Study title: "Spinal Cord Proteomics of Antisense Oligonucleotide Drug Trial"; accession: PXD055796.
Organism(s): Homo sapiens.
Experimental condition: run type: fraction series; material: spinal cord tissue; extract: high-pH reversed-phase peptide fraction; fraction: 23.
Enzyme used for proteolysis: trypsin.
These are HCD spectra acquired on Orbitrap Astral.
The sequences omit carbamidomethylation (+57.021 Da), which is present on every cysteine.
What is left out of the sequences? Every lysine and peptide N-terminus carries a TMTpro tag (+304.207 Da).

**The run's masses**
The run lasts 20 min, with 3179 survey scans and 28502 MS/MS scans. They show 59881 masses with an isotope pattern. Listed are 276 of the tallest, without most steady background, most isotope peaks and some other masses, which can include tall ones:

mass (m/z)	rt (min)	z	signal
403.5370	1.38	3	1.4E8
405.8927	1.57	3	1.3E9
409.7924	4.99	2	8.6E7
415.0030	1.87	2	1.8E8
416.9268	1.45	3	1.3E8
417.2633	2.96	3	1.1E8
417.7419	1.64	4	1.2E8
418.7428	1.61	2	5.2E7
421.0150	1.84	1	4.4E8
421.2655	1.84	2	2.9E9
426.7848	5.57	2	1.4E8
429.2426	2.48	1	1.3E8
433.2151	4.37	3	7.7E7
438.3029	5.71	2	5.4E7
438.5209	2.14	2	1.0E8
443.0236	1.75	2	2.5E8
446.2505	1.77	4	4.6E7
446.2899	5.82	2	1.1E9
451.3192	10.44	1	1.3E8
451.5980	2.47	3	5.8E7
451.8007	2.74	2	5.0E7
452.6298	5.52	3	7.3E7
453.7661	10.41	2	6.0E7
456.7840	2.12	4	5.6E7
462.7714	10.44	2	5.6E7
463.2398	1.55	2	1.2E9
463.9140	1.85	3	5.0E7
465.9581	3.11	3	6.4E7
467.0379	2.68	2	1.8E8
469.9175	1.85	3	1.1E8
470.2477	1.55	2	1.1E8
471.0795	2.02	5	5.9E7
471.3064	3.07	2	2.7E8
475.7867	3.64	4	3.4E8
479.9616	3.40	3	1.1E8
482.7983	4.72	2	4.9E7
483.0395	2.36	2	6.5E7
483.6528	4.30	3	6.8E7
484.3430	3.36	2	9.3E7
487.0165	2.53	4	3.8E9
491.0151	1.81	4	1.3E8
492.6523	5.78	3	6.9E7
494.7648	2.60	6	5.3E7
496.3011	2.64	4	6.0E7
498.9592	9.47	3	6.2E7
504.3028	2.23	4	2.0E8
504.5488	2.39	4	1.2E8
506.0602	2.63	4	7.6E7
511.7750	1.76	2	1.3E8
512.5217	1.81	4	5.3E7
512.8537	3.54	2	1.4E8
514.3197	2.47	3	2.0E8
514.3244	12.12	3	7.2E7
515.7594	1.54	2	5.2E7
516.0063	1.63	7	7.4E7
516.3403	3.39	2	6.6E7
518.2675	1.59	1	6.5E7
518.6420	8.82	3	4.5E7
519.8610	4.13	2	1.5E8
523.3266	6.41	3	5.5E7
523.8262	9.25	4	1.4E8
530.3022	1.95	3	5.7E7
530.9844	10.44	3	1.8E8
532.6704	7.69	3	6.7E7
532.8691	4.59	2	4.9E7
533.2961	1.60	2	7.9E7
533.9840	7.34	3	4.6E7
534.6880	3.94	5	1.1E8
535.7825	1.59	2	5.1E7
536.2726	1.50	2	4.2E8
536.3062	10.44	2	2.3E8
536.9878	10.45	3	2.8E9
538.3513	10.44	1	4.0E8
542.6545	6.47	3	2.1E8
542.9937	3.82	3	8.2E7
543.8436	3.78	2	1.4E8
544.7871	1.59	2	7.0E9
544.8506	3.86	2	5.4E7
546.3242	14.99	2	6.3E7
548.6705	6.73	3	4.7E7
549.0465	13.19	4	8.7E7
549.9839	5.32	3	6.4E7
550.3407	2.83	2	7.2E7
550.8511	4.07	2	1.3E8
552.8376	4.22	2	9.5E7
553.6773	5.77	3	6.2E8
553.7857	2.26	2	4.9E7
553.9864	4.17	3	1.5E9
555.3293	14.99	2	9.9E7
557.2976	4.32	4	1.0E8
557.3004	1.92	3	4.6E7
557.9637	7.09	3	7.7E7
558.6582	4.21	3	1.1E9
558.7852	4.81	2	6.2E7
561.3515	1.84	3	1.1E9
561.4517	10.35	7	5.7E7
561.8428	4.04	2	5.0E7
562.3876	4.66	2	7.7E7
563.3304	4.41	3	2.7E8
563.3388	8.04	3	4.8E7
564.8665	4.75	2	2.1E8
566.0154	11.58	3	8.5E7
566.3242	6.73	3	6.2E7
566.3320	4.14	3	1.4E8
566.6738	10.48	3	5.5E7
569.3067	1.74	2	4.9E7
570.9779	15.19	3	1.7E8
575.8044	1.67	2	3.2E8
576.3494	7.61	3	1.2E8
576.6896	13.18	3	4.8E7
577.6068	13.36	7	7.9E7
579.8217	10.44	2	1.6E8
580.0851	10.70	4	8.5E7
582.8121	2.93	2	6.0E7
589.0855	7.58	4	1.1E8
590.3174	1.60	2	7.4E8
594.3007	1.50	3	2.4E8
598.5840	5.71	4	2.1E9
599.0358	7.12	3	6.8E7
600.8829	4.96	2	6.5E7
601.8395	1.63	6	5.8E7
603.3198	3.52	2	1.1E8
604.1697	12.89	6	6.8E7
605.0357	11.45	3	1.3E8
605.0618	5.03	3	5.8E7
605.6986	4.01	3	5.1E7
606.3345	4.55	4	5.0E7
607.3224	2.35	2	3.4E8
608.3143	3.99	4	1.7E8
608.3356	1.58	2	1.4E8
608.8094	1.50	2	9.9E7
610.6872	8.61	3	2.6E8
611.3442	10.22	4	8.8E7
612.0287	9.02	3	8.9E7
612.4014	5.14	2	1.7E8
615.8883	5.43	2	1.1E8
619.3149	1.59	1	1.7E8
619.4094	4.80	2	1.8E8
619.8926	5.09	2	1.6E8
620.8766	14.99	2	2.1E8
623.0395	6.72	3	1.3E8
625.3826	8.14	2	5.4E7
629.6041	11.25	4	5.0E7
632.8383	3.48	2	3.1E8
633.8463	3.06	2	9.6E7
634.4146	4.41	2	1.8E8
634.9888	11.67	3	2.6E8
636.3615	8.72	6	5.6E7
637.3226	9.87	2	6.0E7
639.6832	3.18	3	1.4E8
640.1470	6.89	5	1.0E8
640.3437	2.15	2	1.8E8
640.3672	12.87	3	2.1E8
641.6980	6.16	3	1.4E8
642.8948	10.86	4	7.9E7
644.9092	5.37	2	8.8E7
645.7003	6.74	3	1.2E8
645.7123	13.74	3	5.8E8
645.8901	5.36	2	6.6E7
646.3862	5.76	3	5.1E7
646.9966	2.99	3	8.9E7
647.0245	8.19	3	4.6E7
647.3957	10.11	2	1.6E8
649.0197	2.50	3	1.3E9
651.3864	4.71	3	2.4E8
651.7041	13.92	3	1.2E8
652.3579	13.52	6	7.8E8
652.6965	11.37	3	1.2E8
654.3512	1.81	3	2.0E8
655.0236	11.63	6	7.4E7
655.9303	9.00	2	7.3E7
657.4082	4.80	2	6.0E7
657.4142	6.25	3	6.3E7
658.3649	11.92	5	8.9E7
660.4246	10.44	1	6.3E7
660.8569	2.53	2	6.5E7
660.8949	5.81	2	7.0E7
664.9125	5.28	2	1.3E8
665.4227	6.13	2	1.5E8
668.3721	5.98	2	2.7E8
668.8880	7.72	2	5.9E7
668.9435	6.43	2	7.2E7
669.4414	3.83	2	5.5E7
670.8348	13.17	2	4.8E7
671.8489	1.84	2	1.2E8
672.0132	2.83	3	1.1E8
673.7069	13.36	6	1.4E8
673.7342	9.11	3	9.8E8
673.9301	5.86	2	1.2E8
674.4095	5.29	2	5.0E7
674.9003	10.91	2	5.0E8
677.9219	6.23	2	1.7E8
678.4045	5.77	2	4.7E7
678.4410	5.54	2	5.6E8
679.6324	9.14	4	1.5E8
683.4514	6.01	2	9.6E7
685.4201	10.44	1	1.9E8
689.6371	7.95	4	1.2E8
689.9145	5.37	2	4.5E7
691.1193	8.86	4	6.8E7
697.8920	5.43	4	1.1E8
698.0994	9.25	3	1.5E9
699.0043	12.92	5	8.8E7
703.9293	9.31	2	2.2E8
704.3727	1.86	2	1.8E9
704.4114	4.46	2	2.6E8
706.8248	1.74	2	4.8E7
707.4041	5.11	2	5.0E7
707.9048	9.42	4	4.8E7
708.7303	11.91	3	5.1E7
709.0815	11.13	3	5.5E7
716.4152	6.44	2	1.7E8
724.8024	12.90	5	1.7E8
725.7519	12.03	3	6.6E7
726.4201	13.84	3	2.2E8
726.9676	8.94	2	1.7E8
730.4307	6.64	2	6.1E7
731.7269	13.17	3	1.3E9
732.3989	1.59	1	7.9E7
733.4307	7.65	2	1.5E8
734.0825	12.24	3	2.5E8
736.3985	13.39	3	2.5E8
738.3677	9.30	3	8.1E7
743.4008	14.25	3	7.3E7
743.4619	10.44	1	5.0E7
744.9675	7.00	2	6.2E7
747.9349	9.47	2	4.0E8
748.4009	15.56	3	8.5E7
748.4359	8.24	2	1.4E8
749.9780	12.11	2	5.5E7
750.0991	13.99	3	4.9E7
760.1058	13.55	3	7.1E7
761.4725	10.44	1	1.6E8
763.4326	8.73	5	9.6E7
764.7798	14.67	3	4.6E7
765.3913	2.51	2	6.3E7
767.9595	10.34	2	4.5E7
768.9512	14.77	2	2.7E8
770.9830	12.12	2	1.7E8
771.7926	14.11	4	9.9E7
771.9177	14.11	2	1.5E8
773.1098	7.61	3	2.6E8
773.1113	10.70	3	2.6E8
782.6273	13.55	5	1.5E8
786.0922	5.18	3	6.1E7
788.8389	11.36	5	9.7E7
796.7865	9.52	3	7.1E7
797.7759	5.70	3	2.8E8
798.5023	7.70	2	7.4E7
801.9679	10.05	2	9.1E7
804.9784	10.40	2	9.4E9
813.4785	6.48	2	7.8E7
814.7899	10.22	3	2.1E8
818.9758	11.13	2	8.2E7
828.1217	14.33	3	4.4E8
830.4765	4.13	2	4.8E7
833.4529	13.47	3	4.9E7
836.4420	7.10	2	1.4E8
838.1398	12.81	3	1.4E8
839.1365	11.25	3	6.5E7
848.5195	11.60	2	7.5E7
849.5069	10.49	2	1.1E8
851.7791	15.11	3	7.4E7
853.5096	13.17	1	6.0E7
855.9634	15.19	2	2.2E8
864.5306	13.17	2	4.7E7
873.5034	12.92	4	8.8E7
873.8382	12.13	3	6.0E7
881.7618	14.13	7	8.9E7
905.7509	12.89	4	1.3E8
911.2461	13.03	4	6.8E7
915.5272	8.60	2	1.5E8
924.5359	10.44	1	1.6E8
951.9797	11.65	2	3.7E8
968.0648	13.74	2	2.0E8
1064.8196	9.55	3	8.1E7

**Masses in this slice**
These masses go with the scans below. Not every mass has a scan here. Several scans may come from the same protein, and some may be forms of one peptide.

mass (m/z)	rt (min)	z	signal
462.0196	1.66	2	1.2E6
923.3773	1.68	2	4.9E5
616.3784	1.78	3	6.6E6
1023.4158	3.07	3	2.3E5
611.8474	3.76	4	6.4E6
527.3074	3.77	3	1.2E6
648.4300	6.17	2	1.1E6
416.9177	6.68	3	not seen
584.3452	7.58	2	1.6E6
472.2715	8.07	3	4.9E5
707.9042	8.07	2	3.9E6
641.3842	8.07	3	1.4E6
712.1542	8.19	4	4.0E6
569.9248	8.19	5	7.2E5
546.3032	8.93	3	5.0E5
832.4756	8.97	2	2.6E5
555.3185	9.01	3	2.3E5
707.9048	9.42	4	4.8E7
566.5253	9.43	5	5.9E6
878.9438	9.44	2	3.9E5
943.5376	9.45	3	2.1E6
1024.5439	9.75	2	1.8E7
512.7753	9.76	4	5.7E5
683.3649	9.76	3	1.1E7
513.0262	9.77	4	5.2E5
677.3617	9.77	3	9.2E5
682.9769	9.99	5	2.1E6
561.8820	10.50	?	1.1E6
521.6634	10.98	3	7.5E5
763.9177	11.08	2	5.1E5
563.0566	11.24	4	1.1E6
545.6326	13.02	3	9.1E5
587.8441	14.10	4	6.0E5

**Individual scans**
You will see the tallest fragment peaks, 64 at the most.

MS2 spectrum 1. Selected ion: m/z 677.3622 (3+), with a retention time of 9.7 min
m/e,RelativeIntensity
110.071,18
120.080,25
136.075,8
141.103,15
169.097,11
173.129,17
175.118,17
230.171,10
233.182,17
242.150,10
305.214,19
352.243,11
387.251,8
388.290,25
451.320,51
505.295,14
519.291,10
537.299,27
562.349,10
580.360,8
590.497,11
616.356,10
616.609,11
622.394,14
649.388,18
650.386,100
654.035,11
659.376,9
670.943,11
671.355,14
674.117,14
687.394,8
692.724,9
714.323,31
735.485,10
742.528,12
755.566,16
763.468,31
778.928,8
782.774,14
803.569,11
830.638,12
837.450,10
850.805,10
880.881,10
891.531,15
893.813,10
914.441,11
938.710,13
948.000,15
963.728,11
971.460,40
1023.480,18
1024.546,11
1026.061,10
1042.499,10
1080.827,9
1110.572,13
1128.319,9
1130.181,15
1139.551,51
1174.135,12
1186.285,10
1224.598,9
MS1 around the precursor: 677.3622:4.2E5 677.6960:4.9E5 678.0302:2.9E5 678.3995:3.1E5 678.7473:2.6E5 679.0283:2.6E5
Ion assignments: 175.118 y_1 | 714.323 y_6 | 914.441 y_8 | 971.460 y_9 | 1042.499 y_10 | 1139.551 y_11 | 537.299 b_2 | 650.386 b_3 | 763.468 b_4 | 891.531 b_5 | 519.291 b_2-18 | 622.394 a_3 | 671.355 precursor-18^3+ | 136.075 imm. Y | 305.214 cleaved tag
Candidate sequences:
#1 TMLLQPAGSLGSYS(-h2o)YR (prob. 0.45)
#2 TMLLQPAGSLGS(-h2o)YSYR (prob. 0.45)
Too few site-determining ions to place the modification firmly.

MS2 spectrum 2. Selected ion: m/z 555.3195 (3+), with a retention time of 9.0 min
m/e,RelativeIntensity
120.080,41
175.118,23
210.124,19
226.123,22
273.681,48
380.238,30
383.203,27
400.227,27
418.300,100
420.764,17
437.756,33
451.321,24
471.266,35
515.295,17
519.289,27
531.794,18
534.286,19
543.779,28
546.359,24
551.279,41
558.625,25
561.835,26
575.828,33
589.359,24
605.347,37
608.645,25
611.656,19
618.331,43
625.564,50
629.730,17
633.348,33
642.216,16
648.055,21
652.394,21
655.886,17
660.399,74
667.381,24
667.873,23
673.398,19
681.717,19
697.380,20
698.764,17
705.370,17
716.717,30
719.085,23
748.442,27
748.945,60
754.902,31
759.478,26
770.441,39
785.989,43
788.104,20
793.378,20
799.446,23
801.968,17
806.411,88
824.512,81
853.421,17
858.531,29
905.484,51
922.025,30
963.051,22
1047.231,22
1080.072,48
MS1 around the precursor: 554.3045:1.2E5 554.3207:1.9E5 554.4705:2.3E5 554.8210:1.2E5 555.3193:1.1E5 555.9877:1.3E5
Ion assignments: 175.118 y_1 | 400.227 y_3 | 471.266 y_4 | 618.331 y_5 | 705.370 y_6 | 806.411 y_7 | 905.484 y_8 | 418.300 b_1 | 546.359 b_2 | 660.399 b_3 | 759.478 b_4 | 858.531 b_5 | 383.203 y_3-17 | 551.279 y_10-17^2+ | 120.080 imm. F
Candidate sequences:
#1 IQNVVTSFAPQR (prob. 0.99)

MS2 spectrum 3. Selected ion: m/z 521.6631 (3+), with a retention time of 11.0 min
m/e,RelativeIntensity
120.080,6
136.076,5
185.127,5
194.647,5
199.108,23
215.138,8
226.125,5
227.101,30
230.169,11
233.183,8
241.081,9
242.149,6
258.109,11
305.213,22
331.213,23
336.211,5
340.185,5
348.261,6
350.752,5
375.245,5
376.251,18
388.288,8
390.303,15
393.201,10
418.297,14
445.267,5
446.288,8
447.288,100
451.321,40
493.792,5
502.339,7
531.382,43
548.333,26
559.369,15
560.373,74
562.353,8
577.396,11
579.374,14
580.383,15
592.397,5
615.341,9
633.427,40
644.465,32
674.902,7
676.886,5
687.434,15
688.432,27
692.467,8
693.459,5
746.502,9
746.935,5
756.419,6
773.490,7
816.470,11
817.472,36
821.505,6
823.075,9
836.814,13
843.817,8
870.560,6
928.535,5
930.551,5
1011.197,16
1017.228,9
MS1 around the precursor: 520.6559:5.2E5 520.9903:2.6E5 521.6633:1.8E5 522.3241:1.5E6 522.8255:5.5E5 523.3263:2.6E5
Ion assignments: 451.321 y_1 | 633.427 y_3 | 746.502 y_4 | 376.251 b_1 | 447.288 b_2 | 560.373 b_3 | 688.432 b_4 | 817.472 b_5 | 930.551 b_6 | 493.792 y_6-17^2+ | 348.261 a_1 | 305.213 cleaved tag
Candidate sequences:
#1 AALQELLS(-h2o)K (prob. 0.90)

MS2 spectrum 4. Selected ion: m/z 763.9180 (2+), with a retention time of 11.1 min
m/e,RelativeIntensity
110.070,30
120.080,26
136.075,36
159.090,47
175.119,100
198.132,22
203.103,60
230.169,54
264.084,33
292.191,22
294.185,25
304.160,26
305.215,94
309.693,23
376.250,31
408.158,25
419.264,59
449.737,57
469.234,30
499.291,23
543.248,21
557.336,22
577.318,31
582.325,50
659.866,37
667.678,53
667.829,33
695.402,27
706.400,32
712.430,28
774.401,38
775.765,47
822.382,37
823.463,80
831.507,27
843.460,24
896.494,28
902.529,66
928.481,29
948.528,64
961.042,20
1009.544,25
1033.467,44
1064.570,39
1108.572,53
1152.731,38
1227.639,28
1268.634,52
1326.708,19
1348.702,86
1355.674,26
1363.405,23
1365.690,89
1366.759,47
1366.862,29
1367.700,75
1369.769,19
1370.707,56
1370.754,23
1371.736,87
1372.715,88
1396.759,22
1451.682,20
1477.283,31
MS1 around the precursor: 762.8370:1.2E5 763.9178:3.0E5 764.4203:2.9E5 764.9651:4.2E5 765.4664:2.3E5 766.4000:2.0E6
Ion assignments: 175.119 y_1 | 304.160 y_2 | 1108.572 y_8 | 419.264 b_1 | 582.325 b_2 | 695.402 b_3 | 823.463 b_4 | 1009.544 b_5 | 928.481 y_7-17 | 136.075 imm. Y | 159.090 imm. W | 305.215 cleaved tag
Candidate sequences:
#1 NYLQWLTER (prob. 0.99)

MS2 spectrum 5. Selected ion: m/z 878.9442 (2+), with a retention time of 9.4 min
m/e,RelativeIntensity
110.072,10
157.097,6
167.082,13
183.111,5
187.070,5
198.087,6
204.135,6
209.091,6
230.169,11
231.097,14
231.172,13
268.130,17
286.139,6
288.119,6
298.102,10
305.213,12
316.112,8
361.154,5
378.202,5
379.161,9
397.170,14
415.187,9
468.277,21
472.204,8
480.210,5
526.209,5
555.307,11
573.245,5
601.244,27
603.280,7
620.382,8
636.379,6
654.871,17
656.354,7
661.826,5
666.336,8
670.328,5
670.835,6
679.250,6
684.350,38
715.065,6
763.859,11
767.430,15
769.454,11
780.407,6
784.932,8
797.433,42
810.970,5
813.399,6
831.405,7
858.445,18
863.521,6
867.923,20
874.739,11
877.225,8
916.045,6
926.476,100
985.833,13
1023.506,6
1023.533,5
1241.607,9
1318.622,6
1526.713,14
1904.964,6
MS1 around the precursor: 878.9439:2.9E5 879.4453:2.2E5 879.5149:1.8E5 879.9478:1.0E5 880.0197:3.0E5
Ion assignments: 231.172 y_2 | 831.405 y_8 | 468.277 b_1 | 555.307 b_2 | 684.350 b_3 | 797.433 b_4 | 926.476 b_5 | 1023.533 b_6 | 1526.713 b_11 | 813.399 y_8-18 | 666.336 b_3-18 | 656.354 a_3 | 268.130 internal PST-18 | 286.139 internal PST | 288.119 internal TEG | 298.102 internal EGE-18 | 316.112 internal EGE | 472.204 internal PSTEG | 601.244 internal PSTEGE | 305.213 cleaved tag
Candidate sequences:
#1 YSEIEPSTEGEVI (prob. 0.99)

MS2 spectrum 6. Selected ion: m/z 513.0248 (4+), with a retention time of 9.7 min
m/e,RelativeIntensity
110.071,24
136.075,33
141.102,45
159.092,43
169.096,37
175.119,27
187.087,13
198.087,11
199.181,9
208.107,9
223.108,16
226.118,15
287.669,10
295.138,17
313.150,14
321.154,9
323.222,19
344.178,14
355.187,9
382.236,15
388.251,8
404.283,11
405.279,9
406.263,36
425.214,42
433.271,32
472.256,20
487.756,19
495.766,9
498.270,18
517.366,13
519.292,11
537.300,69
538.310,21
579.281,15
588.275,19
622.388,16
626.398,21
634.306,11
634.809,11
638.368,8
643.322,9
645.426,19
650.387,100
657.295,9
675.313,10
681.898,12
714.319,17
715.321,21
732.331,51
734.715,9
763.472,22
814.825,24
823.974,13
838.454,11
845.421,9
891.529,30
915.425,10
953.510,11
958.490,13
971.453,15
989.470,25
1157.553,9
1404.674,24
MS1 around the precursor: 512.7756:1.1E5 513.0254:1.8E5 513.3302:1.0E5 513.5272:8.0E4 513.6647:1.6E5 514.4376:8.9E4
Ion assignments: 175.119 y_1 | 425.214 y_3 | 588.275 y_4 | 675.313 y_5 | 732.331 y_6 | 845.421 y_7 | 989.470 y_9 | 1157.553 y_11 | 579.281 y_11^2+ | 643.322 y_12^2+ | 406.263 b_1 | 537.300 b_2 | 650.387 b_3 | 763.472 b_4 | 891.529 b_5 | 321.154 y_2-17 | 657.295 y_5-18 | 714.319 y_6-18 | 915.425 y_8-17 | 971.453 y_9-18 | 634.306 y_12-18^2+ | 634.809 y_12-17^2+ | 519.292 b_2-18 | 622.388 a_3 | 141.102 internal PA-28 | 169.096 internal PA | 226.118 internal QP | 313.150 internal PAGS | 136.075 imm. Y | 715.321 y_6-18 13C
Candidate sequences:
#1 TMLLQPAGSLGSYSYR with an M+1 precursor (prob. 0.99)

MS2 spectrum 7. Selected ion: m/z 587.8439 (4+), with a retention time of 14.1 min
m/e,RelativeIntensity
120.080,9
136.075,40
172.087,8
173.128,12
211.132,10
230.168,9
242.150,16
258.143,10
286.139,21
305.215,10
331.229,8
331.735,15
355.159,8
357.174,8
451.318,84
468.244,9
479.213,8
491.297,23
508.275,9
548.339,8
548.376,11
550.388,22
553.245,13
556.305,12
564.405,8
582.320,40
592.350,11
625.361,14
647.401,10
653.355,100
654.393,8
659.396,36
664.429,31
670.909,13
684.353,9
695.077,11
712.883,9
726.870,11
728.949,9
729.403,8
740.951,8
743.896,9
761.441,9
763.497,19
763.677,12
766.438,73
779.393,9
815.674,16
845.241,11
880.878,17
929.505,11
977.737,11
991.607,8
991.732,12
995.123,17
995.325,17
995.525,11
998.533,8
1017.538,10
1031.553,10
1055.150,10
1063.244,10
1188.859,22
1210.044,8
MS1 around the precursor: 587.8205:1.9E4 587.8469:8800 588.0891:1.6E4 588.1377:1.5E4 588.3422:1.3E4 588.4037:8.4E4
Ion assignments: 451.318 y_1 | 550.388 y_2 | 664.429 y_3 | 763.497 y_4 | 582.320 b_2 | 653.355 b_3 | 766.438 b_4 | 929.505 b_5 | 647.401 y_3-17 | 998.533 b_6-18 | 625.361 a_3 | 242.150 internal GLA | 286.139 internal LDG | 357.174 internal DGLA | 479.213 internal YSLD | 136.075 imm. Y | 305.215 cleaved tag
Candidate sequences:
#1 YNALYSLDGLAVVNVK with an M+1 precursor (prob. 0.99)

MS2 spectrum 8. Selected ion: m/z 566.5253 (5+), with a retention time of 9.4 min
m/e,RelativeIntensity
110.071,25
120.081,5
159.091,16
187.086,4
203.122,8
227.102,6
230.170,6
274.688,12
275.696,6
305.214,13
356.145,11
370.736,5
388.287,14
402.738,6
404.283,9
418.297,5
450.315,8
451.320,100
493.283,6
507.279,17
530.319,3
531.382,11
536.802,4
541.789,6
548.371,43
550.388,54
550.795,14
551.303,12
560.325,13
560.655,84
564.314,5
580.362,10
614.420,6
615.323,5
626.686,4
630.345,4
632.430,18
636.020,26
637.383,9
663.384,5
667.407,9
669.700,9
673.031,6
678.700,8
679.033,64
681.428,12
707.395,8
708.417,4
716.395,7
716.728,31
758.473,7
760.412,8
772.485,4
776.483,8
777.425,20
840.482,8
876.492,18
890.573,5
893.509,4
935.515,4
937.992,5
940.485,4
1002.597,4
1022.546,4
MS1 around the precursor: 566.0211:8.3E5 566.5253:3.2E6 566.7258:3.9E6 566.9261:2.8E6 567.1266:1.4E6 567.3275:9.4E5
Ion assignments: 451.320 y_1 | 550.388 y_2 | 275.696 y_2^2+ | 681.428 y_3 | 404.283 b_1 | 564.314 b_2 | 663.384 b_3 | 777.425 b_4 | 876.492 b_5 | 507.279 b_6^2+ | 550.795 b_7^2+ | 840.482 b_9^2+ | 560.655 b_9^3+ | 636.020 b_11^3+ | 679.033 b_12^3+ | 716.728 b_13^3+ | 760.412 b_14^3+ | 541.789 b_7-18^2+ | 615.323 b_8-18^2+ | 227.102 internal PE | 356.145 internal PEE | 667.407 internal SFK | 110.071 imm. H | 120.081 imm. F | 305.214 cleaved tag
Candidate sequences:
#1 VCVNVHSFKPEELMVK (prob. 0.99)

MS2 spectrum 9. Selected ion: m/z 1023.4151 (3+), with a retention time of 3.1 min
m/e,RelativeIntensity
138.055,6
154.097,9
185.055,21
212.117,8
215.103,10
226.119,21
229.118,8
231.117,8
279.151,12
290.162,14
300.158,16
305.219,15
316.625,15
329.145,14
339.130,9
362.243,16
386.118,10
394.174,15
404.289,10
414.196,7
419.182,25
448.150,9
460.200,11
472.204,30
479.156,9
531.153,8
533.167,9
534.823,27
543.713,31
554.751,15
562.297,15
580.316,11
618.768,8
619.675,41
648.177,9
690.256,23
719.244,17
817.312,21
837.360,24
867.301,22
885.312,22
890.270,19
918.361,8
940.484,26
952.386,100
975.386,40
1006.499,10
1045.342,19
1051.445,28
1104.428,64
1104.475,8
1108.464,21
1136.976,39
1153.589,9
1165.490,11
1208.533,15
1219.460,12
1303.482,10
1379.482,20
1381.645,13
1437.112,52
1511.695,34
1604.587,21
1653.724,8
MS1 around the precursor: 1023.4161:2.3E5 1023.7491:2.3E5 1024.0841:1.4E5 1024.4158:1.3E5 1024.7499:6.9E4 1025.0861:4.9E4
Ion assignments: 472.204 y_3 | 316.625 y_4^2+ | 817.312 y_6 | 918.361 y_7 | 975.386 y_8 | 1104.428 y_9 | 1219.460 y_10 | 1379.482 y_11 | 690.256 y_11^2+ | 1604.587 y_13 | 562.297 b_2 | 837.360 b_4 | 952.386 b_5 | 1051.445 b_6 | 1108.464 b_7 | 1165.490 b_8 | 543.713 y_9-18^2+ | 329.145 internal DVGG | 533.167 internal QCDE
Candidate sequences:
#1 PCDCDVGGALDPQCDEGTGQCHCR (prob. 0.99)

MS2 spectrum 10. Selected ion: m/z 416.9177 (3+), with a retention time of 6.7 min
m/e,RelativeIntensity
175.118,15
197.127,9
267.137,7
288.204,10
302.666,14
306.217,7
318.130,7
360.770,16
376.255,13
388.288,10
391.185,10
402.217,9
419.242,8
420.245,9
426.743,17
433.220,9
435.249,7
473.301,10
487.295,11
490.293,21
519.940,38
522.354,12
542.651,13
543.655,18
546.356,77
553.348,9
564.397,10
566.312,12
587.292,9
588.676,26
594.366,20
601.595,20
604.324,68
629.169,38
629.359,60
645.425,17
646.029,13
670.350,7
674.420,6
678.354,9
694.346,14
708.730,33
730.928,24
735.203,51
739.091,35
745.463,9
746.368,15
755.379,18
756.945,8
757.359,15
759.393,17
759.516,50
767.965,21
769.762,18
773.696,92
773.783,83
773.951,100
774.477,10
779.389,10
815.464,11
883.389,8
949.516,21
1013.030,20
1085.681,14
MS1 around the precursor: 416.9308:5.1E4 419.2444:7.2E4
Ion assignments: 175.118 y_1 | 288.204 y_2 | 419.242 y_3 | 604.324 y_5 | 302.666 y_5^2+ | 376.255 b_1 | 546.356 b_3 | 645.425 b_4 | 402.217 y_3-17 | 587.292 y_5-17
Candidate sequences:
#1 ALGVNAMLR (prob. 0.99)

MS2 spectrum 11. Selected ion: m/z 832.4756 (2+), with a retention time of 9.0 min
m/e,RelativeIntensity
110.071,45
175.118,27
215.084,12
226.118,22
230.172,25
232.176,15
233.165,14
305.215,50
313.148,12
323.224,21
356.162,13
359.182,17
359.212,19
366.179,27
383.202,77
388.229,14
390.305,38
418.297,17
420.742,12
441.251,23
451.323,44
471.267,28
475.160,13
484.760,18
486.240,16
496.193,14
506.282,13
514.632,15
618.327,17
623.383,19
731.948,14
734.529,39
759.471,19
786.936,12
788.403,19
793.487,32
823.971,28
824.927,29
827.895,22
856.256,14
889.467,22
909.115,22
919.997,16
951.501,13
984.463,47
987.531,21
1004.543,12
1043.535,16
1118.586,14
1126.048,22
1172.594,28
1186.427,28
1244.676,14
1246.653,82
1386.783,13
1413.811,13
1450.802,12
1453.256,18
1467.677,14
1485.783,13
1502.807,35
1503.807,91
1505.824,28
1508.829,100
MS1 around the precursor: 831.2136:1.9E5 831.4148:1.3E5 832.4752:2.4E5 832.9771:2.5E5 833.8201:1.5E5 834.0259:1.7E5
Same neutral mass as scan 2, at another charge and at about the same time. The peaks in common include that scan's b_1, b_4, y_1, y_4 and y_5.
Ion assignments: 175.118 y_1 | 471.267 y_4 | 618.327 y_5 | 1004.543 y_9 | 1118.586 y_10 | 1246.653 y_11 | 418.297 b_1 | 759.471 b_4 | 383.202 y_3-17 | 788.403 y_7-18 | 987.531 y_9-17 | 390.305 a_1 | 823.971 precursor-17^2+ | 305.215 cleaved tag
Candidate sequences:
#1 IQNVVTSFAPQR (prob. 0.99)

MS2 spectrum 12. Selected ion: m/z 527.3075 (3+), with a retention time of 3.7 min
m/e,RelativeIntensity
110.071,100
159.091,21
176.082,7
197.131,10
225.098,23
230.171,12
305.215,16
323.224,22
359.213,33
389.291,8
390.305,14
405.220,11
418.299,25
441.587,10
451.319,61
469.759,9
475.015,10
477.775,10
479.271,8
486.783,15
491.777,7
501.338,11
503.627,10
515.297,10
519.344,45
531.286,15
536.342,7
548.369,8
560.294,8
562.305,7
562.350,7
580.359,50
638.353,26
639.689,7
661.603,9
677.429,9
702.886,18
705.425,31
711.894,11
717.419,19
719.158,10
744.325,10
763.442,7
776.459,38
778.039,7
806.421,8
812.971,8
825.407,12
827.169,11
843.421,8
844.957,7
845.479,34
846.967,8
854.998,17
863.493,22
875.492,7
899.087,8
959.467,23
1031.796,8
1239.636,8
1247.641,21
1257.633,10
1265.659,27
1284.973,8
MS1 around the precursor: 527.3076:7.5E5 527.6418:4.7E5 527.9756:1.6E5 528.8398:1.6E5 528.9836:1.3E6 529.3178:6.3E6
Ion assignments: 451.319 y_1 | 580.359 y_2 | 717.419 y_3 | 359.213 y_3^2+ | 875.492 y_5 | 531.286 y_6^2+ | 418.299 b_1 | 519.344 b_2 | 705.425 b_3 | 776.459 b_4 | 863.493 b_5 | 562.350 y_2-18 | 501.338 b_2-18 | 845.479 b_5-18 | 491.777 b_6-18^2+ | 390.305 a_1 | 677.429 a_3 | 225.098 internal SH | 110.071 imm. H | 159.091 imm. W | 305.215 cleaved tag
Candidate sequences:
#1 LTWASHEK (prob. 0.99)

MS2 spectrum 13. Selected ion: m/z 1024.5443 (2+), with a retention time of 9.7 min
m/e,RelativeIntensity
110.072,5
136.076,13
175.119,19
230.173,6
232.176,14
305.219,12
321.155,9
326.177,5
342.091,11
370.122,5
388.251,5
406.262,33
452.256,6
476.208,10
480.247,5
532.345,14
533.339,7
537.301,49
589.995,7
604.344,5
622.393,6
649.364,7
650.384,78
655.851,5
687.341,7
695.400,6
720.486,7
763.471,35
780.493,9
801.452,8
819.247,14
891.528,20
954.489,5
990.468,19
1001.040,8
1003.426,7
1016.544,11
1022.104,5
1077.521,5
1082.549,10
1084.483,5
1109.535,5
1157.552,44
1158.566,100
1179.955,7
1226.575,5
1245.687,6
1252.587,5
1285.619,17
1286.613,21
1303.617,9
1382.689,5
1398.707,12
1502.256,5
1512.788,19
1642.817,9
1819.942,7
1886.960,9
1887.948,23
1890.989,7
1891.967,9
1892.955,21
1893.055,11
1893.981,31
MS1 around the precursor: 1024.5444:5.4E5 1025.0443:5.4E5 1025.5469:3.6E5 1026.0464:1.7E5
Ion assignments: 175.119 y_1 | 1157.552 y_11 | 1285.619 y_12 | 1398.707 y_13 | 1642.817 y_15 | 406.262 b_1 | 537.301 b_2 | 650.384 b_3 | 763.471 b_4 | 891.528 b_5 | 321.155 y_2-17 | 622.393 a_3 | 136.076 imm. Y | 1286.613 y_12 13C
Candidate sequences:
#1 TMLLQPAGSLGSYSYR (prob. 0.90)

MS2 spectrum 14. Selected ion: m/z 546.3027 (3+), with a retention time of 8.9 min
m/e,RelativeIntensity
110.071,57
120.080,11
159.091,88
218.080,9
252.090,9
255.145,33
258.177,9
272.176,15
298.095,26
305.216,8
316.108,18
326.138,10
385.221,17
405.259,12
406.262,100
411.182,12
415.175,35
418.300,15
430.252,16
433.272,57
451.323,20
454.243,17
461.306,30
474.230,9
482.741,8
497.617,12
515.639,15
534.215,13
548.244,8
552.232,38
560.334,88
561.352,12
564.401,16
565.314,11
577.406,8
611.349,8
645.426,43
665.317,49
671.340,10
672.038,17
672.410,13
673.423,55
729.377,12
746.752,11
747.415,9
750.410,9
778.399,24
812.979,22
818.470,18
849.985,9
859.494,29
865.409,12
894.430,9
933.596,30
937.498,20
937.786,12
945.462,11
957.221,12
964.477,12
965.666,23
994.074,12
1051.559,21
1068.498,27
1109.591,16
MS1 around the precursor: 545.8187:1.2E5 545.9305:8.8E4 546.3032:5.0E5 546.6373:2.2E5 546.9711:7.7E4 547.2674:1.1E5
Ion assignments: 255.145 y_2 | 415.175 y_3 | 552.232 y_4 | 665.317 y_5 | 778.399 y_6 | 964.477 y_7 | 482.741 y_7^2+ | 406.262 b_1 | 560.334 b_3 | 673.423 b_4 | 859.494 b_5 | 645.426 a_4 | 298.095 internal HC | 411.182 internal LHC | 454.243 internal PGIW | 110.071 imm. H | 159.091 imm. W
Candidate sequences:
#1 TPGIWLLHCHV (prob. 0.99)

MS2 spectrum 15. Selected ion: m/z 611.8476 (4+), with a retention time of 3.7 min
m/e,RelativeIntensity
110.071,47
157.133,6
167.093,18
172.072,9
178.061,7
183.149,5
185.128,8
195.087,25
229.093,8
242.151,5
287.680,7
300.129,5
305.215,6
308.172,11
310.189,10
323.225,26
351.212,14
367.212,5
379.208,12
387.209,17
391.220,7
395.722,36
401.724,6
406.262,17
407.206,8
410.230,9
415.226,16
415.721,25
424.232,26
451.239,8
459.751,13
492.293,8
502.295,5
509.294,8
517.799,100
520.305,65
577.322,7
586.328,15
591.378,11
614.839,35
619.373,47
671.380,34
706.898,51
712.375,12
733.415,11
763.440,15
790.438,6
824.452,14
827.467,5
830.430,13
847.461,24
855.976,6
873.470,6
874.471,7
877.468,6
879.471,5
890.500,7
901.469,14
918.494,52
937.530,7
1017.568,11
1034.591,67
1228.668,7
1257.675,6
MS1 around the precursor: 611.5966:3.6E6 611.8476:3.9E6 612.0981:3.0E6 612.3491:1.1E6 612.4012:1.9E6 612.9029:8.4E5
Ion assignments: nothing assigned
Candidate sequences: unassigned

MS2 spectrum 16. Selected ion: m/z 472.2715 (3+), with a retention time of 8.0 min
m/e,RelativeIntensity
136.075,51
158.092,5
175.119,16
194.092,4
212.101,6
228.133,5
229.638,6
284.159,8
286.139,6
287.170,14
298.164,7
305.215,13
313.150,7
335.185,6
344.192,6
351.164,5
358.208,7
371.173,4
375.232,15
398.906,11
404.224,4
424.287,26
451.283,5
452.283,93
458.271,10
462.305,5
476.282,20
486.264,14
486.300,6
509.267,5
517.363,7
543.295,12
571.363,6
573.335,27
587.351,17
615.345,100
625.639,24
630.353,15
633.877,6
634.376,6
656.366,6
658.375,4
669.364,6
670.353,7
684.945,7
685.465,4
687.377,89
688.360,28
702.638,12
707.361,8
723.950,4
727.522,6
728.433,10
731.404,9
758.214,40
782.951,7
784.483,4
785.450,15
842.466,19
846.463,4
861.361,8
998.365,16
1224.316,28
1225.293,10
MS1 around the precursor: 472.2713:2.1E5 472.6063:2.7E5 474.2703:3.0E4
Ion assignments: 175.119 y_1 | 375.232 y_3 | 476.282 y_4 | 573.335 y_5 | 287.170 y_5^2+ | 630.353 y_6 | 687.377 y_7 | 344.192 y_7^2+ | 452.283 b_1 | 615.345 b_2 | 728.433 b_3 | 785.450 b_4 | 842.466 b_5 | 158.092 y_1-17 | 358.208 y_3-17 | 458.271 y_4-18 | 229.638 y_4-18^2+ | 669.364 y_7-18 | 670.353 y_7-17 | 335.185 y_7-18^2+ | 424.287 a_1 | 587.351 a_2 | 212.101 internal GGP | 228.133 internal LGG | 286.139 internal PTS | 313.150 internal GGPT | 136.075 imm. Y | 305.215 cleaved tag
Candidate sequences:
#1 FYLGGPTSIR (prob. 0.99)

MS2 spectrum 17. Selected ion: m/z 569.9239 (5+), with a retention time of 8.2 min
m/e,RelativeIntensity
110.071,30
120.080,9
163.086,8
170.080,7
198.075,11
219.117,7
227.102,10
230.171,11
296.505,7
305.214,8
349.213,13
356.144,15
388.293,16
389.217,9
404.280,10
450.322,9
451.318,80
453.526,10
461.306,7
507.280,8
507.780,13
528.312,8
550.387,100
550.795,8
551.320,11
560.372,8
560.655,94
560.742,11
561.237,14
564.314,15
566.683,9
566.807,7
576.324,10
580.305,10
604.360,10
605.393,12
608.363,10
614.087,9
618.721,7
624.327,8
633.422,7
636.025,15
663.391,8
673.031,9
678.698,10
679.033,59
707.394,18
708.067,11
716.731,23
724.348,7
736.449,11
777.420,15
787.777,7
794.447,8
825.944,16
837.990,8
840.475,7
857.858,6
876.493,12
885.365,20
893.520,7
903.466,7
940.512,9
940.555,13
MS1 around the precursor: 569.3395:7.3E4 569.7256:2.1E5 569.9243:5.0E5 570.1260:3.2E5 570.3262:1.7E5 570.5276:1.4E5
Ion assignments: 451.318 y_1 | 550.387 y_2 | 349.213 y_3^2+ | 404.280 b_1 | 564.314 b_2 | 663.391 b_3 | 777.420 b_4 | 876.493 b_5 | 507.280 b_6^2+ | 550.795 b_7^2+ | 624.327 b_8^2+ | 840.475 b_9^2+ | 560.655 b_9^3+ | 636.025 b_11^3+ | 679.033 b_12^3+ | 716.731 b_13^3+ | 633.422 y_3-64 | 227.102 internal PE | 356.144 internal PEE | 110.071 imm. H | 120.080 imm. F | 305.214 cleaved tag | 507.780 b_6^2+ 13C
Candidate sequences:
#1 VCVNVHSFKPEELM(ox)VK with an M+1 precursor (prob. 0.95)
#2 VCVNVHSFKP(ox)EELMVK with an M+1 precursor (prob. 0.05)
Too few site-determining ions to place the modification firmly.

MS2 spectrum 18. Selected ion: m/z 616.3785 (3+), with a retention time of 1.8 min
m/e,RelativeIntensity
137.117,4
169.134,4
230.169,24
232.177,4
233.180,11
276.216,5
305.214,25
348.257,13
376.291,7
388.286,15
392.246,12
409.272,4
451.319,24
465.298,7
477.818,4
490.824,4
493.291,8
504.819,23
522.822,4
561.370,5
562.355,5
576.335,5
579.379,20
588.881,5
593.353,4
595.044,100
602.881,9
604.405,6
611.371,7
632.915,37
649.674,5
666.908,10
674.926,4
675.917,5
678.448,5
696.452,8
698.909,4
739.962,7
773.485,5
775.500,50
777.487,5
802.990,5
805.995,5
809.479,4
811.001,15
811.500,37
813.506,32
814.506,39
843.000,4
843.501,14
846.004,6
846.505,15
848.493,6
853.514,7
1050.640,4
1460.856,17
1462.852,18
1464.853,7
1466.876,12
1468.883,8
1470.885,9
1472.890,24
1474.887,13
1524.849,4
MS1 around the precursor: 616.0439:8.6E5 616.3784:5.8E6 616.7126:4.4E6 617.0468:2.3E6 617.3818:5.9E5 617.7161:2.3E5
Ion assignments: 451.319 y_1 | 579.379 y_2 | 678.448 y_3 | 775.500 y_4 | 604.405 y_5^2+ | 392.246 b_1 | 493.291 b_2 | 698.909 b_7^2+ | 561.370 y_2-18 | 562.355 y_2-17 | 576.335 b_5-18^2+ | 465.298 a_2 | 595.044 precursor-64^3+ | 305.214 cleaved tag
Candidate sequences:
#1 STM(ox)KPVQK (prob. 0.99)

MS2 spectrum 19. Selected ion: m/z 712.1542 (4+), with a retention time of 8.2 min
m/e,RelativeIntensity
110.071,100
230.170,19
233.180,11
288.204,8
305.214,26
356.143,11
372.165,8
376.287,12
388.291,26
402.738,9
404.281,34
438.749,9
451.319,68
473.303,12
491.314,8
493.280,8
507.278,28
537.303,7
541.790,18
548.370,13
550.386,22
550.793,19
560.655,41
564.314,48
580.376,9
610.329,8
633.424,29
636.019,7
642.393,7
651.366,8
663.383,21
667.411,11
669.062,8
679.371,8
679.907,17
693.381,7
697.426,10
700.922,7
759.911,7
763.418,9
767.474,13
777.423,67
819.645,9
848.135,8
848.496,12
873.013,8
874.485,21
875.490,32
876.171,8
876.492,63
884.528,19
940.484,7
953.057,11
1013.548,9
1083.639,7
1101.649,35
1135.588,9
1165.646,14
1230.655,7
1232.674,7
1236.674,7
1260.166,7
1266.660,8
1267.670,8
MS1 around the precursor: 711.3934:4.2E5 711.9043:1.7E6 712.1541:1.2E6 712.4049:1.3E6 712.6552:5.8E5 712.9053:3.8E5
Ion assignments: 451.319 y_1 | 550.386 y_2 | 697.426 y_3 | 1165.646 y_7 | 873.013 y_9^2+ | 404.281 b_1 | 564.314 b_2 | 663.383 b_3 | 777.423 b_4 | 876.492 b_5 | 1013.548 b_6 | 507.278 b_6^2+ | 550.793 b_7^2+ | 560.655 b_9^3+ | 636.019 b_11^3+ | 633.424 y_3-64 | 1101.649 y_7-64 | 541.790 b_7-18^2+ | 376.287 a_1 | 848.496 a_5 | 356.143 internal PEE | 372.165 internal HSF | 580.376 internal FK | 667.411 internal SFK | 110.071 imm. H | 305.214 cleaved tag
Candidate sequences:
#1 VCVNVHSFKPEELM(ox)VK with an M+1 precursor (prob. 0.98)

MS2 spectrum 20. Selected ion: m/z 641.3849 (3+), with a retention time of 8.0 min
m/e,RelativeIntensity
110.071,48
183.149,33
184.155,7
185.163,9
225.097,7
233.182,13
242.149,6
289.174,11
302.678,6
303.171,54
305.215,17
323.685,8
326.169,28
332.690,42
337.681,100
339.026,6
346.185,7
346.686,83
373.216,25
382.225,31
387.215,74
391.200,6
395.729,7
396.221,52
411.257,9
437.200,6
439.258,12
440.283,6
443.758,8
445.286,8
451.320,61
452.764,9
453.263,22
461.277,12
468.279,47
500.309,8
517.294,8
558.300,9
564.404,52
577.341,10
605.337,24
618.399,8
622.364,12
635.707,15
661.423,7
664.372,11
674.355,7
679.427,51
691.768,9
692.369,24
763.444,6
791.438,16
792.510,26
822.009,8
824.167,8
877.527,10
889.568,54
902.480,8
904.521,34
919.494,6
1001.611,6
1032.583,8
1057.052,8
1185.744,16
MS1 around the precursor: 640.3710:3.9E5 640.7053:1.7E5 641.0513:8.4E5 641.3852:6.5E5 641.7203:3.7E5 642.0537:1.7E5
Ion assignments: 451.320 y_1 | 564.404 y_2 | 679.427 y_3 | 792.510 y_4 | 889.568 y_5 | 445.286 y_5^2+ | 468.279 b_1 | 605.337 b_2 | 303.171 b_2^2+ | 692.369 b_3 | 346.686 b_3^2+ | 791.438 b_4 | 396.221 b_4^2+ | 904.521 b_5 | 452.764 b_5^2+ | 1032.583 b_6 | 661.423 y_3-18 | 500.309 y_6-18^2+ | 674.355 b_3-18 | 337.681 b_3-18^2+ | 387.215 b_4-18^2+ | 443.758 b_5-18^2+ | 440.283 a_1 | 577.341 a_2 | 664.372 a_3 | 763.444 a_4 | 225.097 internal HS | 242.149 internal LQ | 326.169 internal PLD | 439.258 internal PLDI | 110.071 imm. H | 305.215 cleaved tag | 453.263 b_5^2+ 13C
Candidate sequences:
#1 YHSVLQPLDIK with an M+1 precursor (prob. 0.99)

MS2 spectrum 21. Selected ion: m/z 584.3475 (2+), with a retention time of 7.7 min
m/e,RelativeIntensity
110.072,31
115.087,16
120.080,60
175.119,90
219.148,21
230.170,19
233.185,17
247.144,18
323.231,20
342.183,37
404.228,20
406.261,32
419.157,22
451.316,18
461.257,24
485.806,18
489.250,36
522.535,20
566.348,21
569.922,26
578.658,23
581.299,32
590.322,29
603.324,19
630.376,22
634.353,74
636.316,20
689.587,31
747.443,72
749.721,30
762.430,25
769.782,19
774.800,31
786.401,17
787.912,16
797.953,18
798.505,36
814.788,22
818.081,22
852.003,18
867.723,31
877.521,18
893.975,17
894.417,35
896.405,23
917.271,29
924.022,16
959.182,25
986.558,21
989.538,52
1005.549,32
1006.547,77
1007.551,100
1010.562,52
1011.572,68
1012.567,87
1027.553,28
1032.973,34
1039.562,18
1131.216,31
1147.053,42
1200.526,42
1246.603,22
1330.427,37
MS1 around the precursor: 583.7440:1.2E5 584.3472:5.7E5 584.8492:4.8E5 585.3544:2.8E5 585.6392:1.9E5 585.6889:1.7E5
Ion assignments: 175.119 y_1 | 762.430 y_6 | 406.261 b_1 | 634.353 b_3 | 747.443 b_4 | 404.228 y_3-17 | 120.080 imm. F
Candidate sequences:
#1 TPMLFVR (prob. 0.80)

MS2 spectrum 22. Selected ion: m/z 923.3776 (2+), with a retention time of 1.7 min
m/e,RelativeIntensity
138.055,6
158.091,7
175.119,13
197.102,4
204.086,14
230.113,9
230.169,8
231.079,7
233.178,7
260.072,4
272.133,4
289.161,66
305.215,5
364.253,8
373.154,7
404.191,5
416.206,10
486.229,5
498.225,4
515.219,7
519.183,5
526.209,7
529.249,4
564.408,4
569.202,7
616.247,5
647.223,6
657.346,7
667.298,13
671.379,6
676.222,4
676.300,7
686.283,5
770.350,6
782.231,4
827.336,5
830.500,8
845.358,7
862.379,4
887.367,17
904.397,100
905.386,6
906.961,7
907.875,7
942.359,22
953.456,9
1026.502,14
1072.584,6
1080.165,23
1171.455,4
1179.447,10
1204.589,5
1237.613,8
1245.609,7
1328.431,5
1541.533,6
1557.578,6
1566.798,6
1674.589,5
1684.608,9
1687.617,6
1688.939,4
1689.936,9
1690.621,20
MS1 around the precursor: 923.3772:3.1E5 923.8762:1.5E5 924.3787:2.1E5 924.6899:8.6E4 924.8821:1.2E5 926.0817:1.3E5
Ion assignments: 175.119 y_1 | 289.161 y_3 | 404.191 y_4 | 676.300 y_7 | 904.397 y_9 | 1179.447 y_11 | 667.298 b_3 | 827.336 b_4 | 942.359 b_5 | 1557.578 b_11 | 158.091 y_1-17 | 272.133 y_3-17 | 515.219 y_5-17 | 887.367 y_9-17 | 364.253 a_1 | 373.154 internal PMGS | 305.215 cleaved tag
Candidate sequences:
#1 SCDCDPMGSQDGGR (prob. 0.99)

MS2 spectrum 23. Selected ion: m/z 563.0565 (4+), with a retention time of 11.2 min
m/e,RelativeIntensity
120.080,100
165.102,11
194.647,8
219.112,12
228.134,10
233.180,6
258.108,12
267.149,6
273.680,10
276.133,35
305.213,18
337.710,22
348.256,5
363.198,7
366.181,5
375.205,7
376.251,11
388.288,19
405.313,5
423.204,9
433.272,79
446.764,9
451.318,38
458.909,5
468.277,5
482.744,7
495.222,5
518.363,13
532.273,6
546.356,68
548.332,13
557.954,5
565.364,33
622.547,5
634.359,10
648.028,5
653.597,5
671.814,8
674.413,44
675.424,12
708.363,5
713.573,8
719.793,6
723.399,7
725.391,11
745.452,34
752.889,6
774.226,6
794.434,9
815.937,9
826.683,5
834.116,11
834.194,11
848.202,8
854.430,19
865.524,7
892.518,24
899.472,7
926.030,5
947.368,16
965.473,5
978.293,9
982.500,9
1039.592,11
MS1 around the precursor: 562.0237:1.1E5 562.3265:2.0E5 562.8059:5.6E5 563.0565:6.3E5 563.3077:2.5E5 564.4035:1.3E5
Ion assignments: 451.318 y_1 | 565.364 y_2 | 725.391 y_3 | 363.198 y_3^2+ | 854.430 y_4 | 982.500 y_5 | 376.251 b_1 | 433.272 b_2 | 546.356 b_3 | 674.413 b_4 | 745.452 b_5 | 892.518 b_6 | 1039.592 b_7 | 548.332 y_2-17 | 708.363 y_3-17 | 965.473 y_5-17 | 482.744 y_5-18^2+ | 532.273 y_6-18^2+ | 899.472 y_12-18^2+ | 348.256 a_1 | 518.363 a_3 | 219.112 internal AF | 228.134 internal QV | 258.108 internal QE | 276.133 internal FQ | 366.181 internal AFF | 423.204 internal FFQ | 120.080 imm. F | 305.213 cleaved tag
Candidate sequences:
#1 AGLQAFFQVQECNK with an M+1 precursor (prob. 0.99)

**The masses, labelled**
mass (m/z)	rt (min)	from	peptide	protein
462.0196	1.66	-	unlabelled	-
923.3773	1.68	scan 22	SCDCDPMGSQDGGR	LAMB2
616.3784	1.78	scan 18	STM(ox)KPVQK	HSPA5
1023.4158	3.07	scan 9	PCDCDVGGALDPQCDEGTGQCHCR	LAMB2
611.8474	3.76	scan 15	unlabelled	-
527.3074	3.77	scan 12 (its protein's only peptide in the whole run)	LTWASHEK	S100A9 (rests on one peptide)
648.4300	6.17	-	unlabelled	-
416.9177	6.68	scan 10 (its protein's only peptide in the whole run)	ALGVNAMLR	CRABP1 (rests on one peptide)
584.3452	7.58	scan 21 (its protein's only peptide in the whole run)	TPMLFVR (uncertain)	KBTBD2, if the peptide is right (rests on one peptide)
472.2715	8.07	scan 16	FYLGGPTSIR	SAMM50
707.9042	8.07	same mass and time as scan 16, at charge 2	FYLGGPTSIR	SAMM50
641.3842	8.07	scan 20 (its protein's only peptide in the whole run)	YHSVLQPLDIK with an M+1 precursor	DAO (rests on one peptide)
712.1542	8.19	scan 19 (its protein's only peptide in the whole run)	VCVNVHSFKPEELM(ox)VK with an M+1 precursor	HSPB8 (rests on one peptide)
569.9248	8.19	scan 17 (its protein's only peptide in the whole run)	VCVNVHSFKPEELM(ox)VK with an M+1 precursor (site uncertain)	HSPB8 (rests on one peptide)
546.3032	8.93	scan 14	TPGIWLLHCHV	CP
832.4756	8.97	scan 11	IQNVVTSFAPQR	LAMB2
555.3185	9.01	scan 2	IQNVVTSFAPQR	LAMB2
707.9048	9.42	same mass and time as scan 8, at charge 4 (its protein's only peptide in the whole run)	VCVNVHSFKPEELMVK	HSPB8 (rests on one peptide)
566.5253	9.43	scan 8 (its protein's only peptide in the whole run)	VCVNVHSFKPEELMVK	HSPB8 (rests on one peptide)
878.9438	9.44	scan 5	YSEIEPSTEGEVI	LAMB2
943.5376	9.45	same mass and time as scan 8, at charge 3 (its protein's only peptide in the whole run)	VCVNVHSFKPEELMVK	HSPB8 (rests on one peptide)
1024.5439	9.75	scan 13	TMLLQPAGSLGSYSYR	PTGDS
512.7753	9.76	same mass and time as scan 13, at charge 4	TMLLQPAGSLGSYSYR	PTGDS
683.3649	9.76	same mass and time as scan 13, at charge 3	TMLLQPAGSLGSYSYR	PTGDS
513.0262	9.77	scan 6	TMLLQPAGSLGSYSYR with an M+1 precursor	PTGDS
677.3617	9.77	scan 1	TMLLQPAGSLGSYS(-h2o)YR (site uncertain)	PTGDS
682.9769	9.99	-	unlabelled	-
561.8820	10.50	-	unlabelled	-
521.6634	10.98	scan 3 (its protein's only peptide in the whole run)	AALQELLS(-h2o)K	RPS25 (rests on one peptide)
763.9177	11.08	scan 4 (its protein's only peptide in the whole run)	NYLQWLTER	DAO (rests on one peptide)
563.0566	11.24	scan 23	AGLQAFFQVQECNK with an M+1 precursor	CP
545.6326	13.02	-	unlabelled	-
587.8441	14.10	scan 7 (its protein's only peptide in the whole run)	YNALYSLDGLAVVNVK with an M+1 precursor	EXOC8 (rests on one peptide)

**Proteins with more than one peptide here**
- Scans 2, 5, 9, 11 and 22: 4 peptides of Laminin subunit beta-2 (LAMB2, P55268). These scans cover residues 108-119, 206-218, 409-422 and 521-544 of its 1798 residues.
- Scans 4 and 20: 2 peptides of D-amino-acid oxidase (DAO, P14920). These scans cover residues 23-33 and 143-151 of its 347 residues.
- Scans 14 and 23: 2 peptides of Ceruloplasmin (CP, P00450). These scans cover residues 346-359 and 1032-1042 of its 1065 residues.